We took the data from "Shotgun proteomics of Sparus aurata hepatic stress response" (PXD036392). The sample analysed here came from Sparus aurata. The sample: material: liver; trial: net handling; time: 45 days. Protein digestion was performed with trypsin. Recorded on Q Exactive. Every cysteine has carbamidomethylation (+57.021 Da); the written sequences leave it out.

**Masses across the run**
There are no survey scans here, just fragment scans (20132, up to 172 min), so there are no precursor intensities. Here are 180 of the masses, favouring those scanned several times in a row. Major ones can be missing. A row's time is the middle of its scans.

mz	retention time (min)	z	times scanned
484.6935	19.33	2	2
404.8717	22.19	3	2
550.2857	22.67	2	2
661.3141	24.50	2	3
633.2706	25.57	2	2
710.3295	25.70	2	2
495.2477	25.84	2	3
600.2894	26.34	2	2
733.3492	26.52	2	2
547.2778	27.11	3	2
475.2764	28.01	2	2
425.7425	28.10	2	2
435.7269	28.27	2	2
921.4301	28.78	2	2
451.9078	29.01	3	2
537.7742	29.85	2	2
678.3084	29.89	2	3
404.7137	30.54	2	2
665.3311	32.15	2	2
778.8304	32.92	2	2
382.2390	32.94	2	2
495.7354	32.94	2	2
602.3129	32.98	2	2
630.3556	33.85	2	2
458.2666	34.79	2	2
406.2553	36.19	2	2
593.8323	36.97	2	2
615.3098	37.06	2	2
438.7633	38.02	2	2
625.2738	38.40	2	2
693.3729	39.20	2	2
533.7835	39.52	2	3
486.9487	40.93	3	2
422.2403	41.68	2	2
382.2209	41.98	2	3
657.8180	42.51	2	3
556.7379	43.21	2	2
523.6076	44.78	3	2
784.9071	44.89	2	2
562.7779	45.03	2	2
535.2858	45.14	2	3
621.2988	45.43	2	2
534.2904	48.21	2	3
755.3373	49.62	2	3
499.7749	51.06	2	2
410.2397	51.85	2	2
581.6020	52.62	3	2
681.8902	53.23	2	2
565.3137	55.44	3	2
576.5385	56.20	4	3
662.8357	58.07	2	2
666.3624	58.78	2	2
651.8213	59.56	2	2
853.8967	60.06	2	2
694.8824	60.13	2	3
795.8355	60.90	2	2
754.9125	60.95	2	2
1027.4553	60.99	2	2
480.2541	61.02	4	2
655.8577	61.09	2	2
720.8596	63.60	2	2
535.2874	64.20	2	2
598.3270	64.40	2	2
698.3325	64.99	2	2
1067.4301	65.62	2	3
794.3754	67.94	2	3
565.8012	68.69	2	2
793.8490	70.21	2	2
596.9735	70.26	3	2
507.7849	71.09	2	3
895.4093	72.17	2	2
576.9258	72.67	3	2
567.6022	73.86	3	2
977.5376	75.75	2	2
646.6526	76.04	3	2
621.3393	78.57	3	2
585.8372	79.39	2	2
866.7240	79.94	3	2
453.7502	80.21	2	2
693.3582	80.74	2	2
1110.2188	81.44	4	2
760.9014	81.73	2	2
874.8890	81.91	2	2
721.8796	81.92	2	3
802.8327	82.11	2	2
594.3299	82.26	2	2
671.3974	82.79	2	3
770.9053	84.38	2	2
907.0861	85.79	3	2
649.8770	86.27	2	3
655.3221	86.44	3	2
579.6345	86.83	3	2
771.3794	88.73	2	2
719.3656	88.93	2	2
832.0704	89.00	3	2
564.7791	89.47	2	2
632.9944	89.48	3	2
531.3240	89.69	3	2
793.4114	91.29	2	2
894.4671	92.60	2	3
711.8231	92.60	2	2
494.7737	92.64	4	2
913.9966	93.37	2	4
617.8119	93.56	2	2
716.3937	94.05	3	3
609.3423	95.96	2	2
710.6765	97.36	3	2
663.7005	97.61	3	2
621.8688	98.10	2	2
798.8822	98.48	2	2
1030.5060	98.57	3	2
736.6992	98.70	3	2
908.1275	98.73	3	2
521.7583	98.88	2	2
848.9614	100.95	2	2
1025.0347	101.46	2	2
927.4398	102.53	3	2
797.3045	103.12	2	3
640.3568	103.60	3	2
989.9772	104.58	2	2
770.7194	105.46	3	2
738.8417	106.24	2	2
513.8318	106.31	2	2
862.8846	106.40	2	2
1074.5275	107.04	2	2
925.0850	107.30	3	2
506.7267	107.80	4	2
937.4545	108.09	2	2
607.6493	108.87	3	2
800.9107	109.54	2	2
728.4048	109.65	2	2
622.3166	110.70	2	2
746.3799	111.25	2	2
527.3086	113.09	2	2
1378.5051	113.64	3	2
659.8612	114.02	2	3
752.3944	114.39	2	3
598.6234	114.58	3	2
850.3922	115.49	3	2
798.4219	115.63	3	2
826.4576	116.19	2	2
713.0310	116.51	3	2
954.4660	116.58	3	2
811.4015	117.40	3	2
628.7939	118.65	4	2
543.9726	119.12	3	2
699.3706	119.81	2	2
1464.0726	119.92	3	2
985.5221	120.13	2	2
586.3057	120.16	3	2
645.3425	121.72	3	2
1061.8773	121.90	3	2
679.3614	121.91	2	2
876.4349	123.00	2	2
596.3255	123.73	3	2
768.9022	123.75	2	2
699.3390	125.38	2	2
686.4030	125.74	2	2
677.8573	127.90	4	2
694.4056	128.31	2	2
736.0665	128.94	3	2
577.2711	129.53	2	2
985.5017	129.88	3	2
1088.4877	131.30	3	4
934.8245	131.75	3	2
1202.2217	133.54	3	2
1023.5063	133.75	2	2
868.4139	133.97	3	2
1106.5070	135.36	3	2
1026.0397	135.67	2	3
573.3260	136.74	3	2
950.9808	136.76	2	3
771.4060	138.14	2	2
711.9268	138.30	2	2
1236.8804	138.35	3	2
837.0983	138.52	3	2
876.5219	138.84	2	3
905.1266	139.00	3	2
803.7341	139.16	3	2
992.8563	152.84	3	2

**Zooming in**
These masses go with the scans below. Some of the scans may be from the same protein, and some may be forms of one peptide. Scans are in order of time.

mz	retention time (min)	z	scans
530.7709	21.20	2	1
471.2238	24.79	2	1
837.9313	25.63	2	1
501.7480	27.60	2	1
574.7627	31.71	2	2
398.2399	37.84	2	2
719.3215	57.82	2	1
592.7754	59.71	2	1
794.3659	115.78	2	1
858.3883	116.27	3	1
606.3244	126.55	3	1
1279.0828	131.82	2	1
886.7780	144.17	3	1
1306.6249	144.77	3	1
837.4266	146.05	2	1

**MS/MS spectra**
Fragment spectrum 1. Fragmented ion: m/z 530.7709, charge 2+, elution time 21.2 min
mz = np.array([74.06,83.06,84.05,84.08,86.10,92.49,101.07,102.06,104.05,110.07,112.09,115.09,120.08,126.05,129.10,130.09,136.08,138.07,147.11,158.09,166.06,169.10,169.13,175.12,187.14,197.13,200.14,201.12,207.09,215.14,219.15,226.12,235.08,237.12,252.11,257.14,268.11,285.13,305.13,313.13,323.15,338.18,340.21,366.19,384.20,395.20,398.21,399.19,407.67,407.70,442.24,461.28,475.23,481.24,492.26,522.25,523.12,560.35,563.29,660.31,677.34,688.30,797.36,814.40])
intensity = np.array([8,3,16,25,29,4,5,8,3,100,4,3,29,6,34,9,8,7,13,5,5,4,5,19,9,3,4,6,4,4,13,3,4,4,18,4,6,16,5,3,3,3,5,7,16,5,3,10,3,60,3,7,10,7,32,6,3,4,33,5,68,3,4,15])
Labelled peaks: y1 +R at 175.12, y2 +Y at 338.18, y3 +G at 395.20, y4 +P at 492.26, y5 +A at 563.29, y6 +N at 677.34, y7 +H at 814.40, y7++ at 407.70, y8++ +F at 481.24, b3 +VFH at 384.20, y1-NH3 at 158.09, y4-NH3 at 475.23, y6-NH3 at 660.31, y7-NH3 at 797.36, y7-NH3++ at 399.19, b3-H2O at 366.19, a2 at 219.15, p-NH3++ at 522.25, internal AP at 169.10, internal APG at 226.12, internal HN at 252.11, internal FH-CO at 257.14, internal FH at 285.13, internal HNA at 323.15, immonium H at 110.07, immonium R-NH3 at 112.09, immonium F at 120.08, immonium Y at 136.08
Leading candidate: VFHNAPGYR (prob. 99%)

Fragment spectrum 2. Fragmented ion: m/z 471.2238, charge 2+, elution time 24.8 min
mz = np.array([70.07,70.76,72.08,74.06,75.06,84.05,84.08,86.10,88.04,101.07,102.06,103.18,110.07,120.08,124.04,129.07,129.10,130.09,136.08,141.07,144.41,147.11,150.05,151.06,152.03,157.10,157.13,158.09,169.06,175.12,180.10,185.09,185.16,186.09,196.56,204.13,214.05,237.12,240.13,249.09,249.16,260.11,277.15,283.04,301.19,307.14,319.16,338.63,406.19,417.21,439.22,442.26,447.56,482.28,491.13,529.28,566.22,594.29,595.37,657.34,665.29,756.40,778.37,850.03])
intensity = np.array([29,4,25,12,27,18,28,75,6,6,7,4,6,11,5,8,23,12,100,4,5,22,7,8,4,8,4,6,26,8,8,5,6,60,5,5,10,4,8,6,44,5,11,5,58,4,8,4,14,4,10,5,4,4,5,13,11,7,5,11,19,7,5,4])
Labelled peaks: y1 +K at 147.11, y3 +GD at 319.16, y4 +S at 406.19, y5 +C at 566.22, y6 +V at 665.29, y7 +L at 778.37, b2 +YL at 277.15, y1-H2O at 129.10, y1-NH3 at 130.09, a2 at 249.16, immonium V at 72.08, immonium K-NH3 at 84.08, immonium L/I at 86.10, immonium D at 88.04, immonium Y at 136.08
Leading candidate: YLVCSGDK (prob. 99%)

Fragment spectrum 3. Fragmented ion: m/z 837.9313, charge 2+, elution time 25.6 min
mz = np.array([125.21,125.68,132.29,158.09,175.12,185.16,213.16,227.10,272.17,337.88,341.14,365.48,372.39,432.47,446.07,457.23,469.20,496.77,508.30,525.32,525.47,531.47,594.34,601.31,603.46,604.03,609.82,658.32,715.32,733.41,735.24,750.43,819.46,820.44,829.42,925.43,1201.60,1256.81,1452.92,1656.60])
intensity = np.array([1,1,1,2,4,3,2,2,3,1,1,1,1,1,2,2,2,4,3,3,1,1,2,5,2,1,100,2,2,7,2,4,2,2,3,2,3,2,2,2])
Labelled peaks: y1 +R at 175.12, y2 +P at 272.17, y4 +PR at 525.32, y6 +PQ at 750.43, y8++ +NQ at 496.77, y10++ +PE at 609.82, b2 +VL at 213.16, b4 +ED at 457.23, b8 at 925.43, y1-NH3 at 158.09, y4-NH3 at 508.30, y6-NH3 at 733.41, y10-NH3 at 1201.60, y10-NH3++ at 601.31, y11-H2O++ at 658.32, a2 at 185.16, p-NH3++ at 829.42, internal PE at 227.10, internal PEN at 341.14, internal PENQ at 469.20
Leading candidate: VLEDPENQPQPRPR (prob. 99%)

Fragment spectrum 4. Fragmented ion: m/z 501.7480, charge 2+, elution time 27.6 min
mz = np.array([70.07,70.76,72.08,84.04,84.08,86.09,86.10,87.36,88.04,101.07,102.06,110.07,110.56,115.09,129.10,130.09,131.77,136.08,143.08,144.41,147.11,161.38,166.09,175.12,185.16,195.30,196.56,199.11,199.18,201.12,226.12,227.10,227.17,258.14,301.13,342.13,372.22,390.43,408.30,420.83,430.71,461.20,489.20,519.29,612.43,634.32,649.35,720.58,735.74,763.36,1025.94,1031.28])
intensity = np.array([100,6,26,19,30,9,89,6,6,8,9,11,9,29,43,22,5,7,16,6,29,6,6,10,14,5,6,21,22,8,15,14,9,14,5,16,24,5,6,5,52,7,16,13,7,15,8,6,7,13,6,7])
Labelled peaks: y1 +K at 147.11, y3 +PQ at 372.22, y4 +F at 519.29, y5 +D at 634.32, y6 +E at 763.36, y7++ +P at 430.71, b2 +AA at 143.08, y1-H2O at 129.10, y1-NH3 at 130.09, y2-NH3 at 258.14, a2 at 115.09, internal PED at 342.13, internal PEDF at 489.20, immonium P at 70.07, immonium E-H2O at 84.04, immonium K-NH3 at 84.08, immonium D at 88.04, immonium Q at 101.07, immonium E at 102.06
Leading candidate: AAPEDFPQK (prob. 99%)

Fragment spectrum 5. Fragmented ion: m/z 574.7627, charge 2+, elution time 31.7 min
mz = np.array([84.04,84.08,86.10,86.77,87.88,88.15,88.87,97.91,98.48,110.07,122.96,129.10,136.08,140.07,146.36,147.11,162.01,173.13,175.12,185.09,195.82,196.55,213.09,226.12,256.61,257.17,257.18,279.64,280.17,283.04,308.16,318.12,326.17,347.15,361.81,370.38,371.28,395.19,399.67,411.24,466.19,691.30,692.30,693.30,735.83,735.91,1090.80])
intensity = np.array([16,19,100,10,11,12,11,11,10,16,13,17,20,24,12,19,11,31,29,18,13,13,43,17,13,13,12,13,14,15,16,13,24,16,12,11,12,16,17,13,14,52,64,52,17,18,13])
Labelled peaks: no ion series assigned
Leading candidate: not identified

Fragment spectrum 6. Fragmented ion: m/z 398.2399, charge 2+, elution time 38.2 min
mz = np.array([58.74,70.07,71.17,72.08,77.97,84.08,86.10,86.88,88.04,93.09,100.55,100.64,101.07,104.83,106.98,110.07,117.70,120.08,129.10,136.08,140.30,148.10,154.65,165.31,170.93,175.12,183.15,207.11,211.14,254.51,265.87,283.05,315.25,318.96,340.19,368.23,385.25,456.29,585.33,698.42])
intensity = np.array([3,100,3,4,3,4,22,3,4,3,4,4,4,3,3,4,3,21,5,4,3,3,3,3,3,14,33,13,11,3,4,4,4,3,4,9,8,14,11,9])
Labelled peaks: y1 +R at 175.12, y3 +PL at 385.25, y4 +A at 456.29, y5 +E at 585.33, y6 +L at 698.42, b2 +PL at 211.14, b3 +E at 340.19, y3-NH3 at 368.23, a2 at 183.15, immonium P at 70.07, immonium L/I at 86.10
Leading candidate: PLEAPLR (prob. 98%)

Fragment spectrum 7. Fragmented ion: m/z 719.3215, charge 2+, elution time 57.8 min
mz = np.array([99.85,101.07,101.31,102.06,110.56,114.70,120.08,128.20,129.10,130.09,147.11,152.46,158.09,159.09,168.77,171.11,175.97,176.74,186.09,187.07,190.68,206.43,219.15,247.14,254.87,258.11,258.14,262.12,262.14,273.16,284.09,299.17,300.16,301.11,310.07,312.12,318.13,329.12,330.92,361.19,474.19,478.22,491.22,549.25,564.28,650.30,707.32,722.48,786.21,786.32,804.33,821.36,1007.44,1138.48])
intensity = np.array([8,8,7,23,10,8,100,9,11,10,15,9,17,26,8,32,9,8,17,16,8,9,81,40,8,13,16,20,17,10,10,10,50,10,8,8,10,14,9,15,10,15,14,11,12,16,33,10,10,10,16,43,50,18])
Labelled peaks: y1 +K at 147.11, y2 +D at 262.14, y4 +SE at 478.22, y5 +A at 549.25, y6 +T at 650.30, y7 +G at 707.32, y8 +N at 821.36, y9 +W at 1007.44, y10 +M at 1138.48, b2 +LG at 171.11, b3 +E at 300.16, y1-H2O at 129.10, y1-NH3 at 130.09, y8-NH3 at 804.33, immonium E at 102.06, immonium W at 159.09
Leading candidate: LGEMWNGTASEDK (prob. 99%)

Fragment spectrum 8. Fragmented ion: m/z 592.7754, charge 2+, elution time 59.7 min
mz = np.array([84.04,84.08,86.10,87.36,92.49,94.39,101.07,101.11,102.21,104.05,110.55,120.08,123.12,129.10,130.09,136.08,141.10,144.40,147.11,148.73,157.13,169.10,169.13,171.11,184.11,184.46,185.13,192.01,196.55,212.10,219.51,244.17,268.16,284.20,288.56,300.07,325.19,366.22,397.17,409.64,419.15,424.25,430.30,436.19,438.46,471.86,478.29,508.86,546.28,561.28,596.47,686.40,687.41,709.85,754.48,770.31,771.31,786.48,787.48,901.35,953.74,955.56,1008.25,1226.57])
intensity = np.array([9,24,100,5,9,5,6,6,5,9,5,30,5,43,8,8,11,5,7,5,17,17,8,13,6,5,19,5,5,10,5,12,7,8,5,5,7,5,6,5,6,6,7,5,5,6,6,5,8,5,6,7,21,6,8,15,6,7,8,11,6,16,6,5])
Labelled peaks: y1 +K at 147.11, y3 +CE at 436.19, y6 +GYN at 770.31, y7 +M at 901.35, b2 +IG at 171.11, b3 +L at 284.20, y1-H2O at 129.10, y1-NH3 at 130.09, immonium E-H2O at 84.04, immonium K-NH3 at 84.08, immonium L/I at 86.10, immonium K at 101.11, immonium M at 104.05, immonium Y at 136.08
Leading candidate: IGLMGYNCEK (prob. 99%)

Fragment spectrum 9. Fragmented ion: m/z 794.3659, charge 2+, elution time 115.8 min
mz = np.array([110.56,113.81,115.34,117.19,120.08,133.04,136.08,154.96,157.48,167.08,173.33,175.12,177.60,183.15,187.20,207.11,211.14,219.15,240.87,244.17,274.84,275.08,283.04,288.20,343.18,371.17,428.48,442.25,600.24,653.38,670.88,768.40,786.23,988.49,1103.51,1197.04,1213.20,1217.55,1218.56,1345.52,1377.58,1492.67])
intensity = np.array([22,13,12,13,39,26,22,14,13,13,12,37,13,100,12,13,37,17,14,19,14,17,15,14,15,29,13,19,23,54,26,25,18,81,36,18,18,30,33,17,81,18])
Labelled peaks: y1 +R at 175.12, y2 +I at 288.20, y5 +FAF at 653.38, y6 +D at 768.40, y8 +GY at 988.49, y9 +D at 1103.51, y10 +N at 1217.55, y11 +C at 1377.58, b2 +PL at 211.14, b3 +C at 371.17, b5 +ND at 600.24, a2 at 183.15, a3 at 343.18, internal CN at 275.08, immonium F at 120.08, immonium C(cam) at 133.04, immonium Y at 136.08, y10 isotope at 1218.56
Leading candidate: PLCNDGYDFAFIR (prob. 99%)

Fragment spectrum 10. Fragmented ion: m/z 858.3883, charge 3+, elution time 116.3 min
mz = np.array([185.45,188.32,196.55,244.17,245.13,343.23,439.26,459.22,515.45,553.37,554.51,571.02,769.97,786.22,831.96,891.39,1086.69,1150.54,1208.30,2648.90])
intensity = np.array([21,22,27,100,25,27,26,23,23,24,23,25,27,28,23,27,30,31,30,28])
Labelled peaks: y2 +PK at 244.17, y3 +V at 343.23, y5 +PI at 553.37, b12 at 1150.54, b10-NH3 at 891.39
Leading candidate: GGSGSTYNLALEEDCM[Oxidation]FGDPIVPK (prob. 60%)

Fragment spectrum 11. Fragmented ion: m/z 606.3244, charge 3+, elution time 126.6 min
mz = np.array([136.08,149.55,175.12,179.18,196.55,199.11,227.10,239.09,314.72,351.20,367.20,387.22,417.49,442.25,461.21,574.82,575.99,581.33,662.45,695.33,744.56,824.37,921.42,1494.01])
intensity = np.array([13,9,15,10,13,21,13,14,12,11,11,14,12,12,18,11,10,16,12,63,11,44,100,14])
Labelled peaks: y1 +R at 175.12, y5 at 695.33, y6 +E at 824.37, y7 +P at 921.42, y7++ at 461.21, b6-H2O at 581.33, internal PE-CO at 199.11, internal PE at 227.10, internal TTIA at 387.22, immonium Y at 136.08
Leading candidate: LPSVTTIAIPEGYNWR (prob. 90%)

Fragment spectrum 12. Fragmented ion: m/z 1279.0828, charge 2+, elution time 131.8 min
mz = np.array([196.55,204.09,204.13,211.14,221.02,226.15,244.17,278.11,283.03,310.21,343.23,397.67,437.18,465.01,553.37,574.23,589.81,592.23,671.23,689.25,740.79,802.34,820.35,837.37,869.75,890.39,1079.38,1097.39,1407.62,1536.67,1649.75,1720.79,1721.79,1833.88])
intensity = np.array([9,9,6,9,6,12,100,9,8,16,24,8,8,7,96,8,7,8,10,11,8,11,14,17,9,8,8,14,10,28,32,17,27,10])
Labelled peaks: y2 +PK at 244.17, y3 +V at 343.23, y5 +PI at 553.37, y12 at 1407.62, y13 +E at 1536.67, y14 +L at 1649.75, y15 +A at 1720.79, y16 +L at 1833.88, b9 at 837.37, y2-H2O at 226.15, b7-H2O at 592.23, b9-NH3 at 820.35, internal PI at 211.14, internal YN at 278.11, internal PIV at 310.21, y15 isotope at 1721.79
Leading candidate: GGSGSTYNLALEEDCMFGDPIVPK (prob. 90%)

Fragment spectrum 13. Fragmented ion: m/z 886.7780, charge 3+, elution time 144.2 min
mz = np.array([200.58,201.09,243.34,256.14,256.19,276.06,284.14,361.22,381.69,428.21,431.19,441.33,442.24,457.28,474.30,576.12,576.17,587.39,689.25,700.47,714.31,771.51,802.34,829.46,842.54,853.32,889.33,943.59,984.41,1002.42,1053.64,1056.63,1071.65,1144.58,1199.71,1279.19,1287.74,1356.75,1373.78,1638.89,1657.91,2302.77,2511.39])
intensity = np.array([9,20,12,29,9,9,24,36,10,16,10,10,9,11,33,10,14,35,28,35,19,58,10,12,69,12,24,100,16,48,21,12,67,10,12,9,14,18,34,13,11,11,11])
Labelled peaks: y3 +SVR at 361.22, y4 +L at 474.30, y5 +L at 587.39, y6 +L at 700.47, y7 +A at 771.51, y8 +A at 842.54, y9 +T at 943.59, y10 +Q at 1071.65, y11 +Q at 1199.71, y13 +SS at 1373.78, b2 +EA at 201.09, b8 at 889.33, b9 +L at 1002.42, y4-NH3 at 457.28, y10-H2O at 1053.64, y13-NH3 at 1356.75, y15-H2O at 1638.89, b9-H2O at 984.41, internal PW-CO at 256.14, internal DC at 276.06, internal PW at 284.14, internal SSQQ at 431.19
Leading candidate: EAIDCGENLPWSSQQTAALLLSVR (prob. 99%)

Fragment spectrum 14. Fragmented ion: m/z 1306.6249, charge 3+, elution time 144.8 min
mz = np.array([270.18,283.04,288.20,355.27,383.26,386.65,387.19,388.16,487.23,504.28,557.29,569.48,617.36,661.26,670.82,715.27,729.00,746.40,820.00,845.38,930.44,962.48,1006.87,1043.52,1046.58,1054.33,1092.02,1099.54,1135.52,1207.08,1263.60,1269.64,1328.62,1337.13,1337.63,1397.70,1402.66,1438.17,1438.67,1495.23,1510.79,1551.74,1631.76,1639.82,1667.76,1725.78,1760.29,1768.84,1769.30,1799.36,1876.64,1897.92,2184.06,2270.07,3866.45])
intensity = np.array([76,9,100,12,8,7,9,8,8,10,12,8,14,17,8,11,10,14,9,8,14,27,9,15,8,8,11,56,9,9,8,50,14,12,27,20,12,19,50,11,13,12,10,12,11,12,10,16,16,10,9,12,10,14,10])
Labelled peaks: y2 +LR at 288.20, y4 +TD at 504.28, y5 +I at 617.36, y6 +E at 746.40, y8 +SE at 962.48, y9 +H at 1099.54, y11 +GI at 1269.64, y12 +Q at 1397.70, y13 +L at 1510.79, y14 +E at 1639.82, y16 +EE at 1897.92, y19++ +GEV at 1092.02, y20 +S at 2270.07, y23++ +NAA at 1263.60, y24++ +F at 1337.13, y25++ +M at 1402.66, y26++ +A at 1438.17, y28++ +NI at 1551.74, y29++ +C at 1631.76, b3 +VVA at 270.18, b4 +I at 383.26, b9 at 930.44, b10 +I at 1043.52, y24-NH3++ at 1328.62, a4 at 355.27, internal AISD at 387.19, internal CNI at 388.16, y24++ isotope at 1337.63, y26++ isotope at 1438.67
Leading candidate: VVAISDACNIAMFNAASGEVEEELQGIHSEEITDLR (prob. 99%)

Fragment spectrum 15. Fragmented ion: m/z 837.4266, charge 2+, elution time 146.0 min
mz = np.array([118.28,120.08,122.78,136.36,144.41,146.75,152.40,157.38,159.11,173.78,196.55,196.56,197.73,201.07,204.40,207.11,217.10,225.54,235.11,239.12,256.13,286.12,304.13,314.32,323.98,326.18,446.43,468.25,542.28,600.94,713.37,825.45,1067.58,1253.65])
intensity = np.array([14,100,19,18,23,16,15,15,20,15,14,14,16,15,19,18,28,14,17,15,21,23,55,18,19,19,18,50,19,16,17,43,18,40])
Labelled peaks: y4 at 468.25, y7 +IML at 825.45, y9 +LE at 1067.58, y11 +AD at 1253.65, b2 +FS at 235.11, b2-H2O at 217.10, b3-H2O at 304.13, a2 at 207.11, immonium F at 120.08
Leading candidate: FSSVADLEIMLFSSK (prob. 90%)

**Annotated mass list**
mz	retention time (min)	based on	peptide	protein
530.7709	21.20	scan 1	VFHNAPGYR	TBL2
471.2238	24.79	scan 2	YLVCSGDK	TBL2
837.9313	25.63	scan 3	VLEDPENQPQPRPR	SELENBP1
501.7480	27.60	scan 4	AAPEDFPQK	TBL2
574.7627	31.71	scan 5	unknown	-
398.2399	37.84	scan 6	PLEAPLR	AGXT
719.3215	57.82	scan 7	LGEMWNGTASEDK	High mobility group-T protein-like (A0A671YGC2)
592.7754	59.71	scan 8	IGLMGYNCEK	AGXT
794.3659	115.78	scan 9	PLCNDGYDFAFIR	Si:ch1073-126c3.2 (A0A671X3Y0)
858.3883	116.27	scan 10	GGSGSTYNLALEEDCM[Oxidation]FGDPIVPK (uncertain)	CTSZ, if the peptide is right
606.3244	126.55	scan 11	LPSVTTIAIPEGYNWR	AGXT
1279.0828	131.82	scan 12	GGSGSTYNLALEEDCMFGDPIVPK	CTSZ
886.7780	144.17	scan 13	EAIDCGENLPWSSQQTAALLLSVR	Si:ch1073-126c3.2 (A0A671X3Y0)
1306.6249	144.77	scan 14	VVAISDACNIAMFNAASGEVEEELQGIHSEEITDLR	TBL2
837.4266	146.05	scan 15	FSSVADLEIMLFSSK	GARS1

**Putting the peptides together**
- Scans 1, 2, 4 and 14: 4 peptides of Transducin beta like 2 (TBL2, A0A671YB65). These scans cover residues 174-182, 338-373, 380-387 and 391-399 of its 441 residues.
- Scans 6, 8 and 11: 3 peptides of Alanine--glyoxylate aminotransferase (AGXT, A0A671UVS9). These scans cover residues 113-119, 415-430 and 458-467 of its 489 residues.
- Scans 9 and 13: 2 peptides of Si:ch1073-126c3.2 (si:ch1073-126c3.2, A0A671X3Y0). These scans cover residues 85-108 and 154-166 of its 261 residues.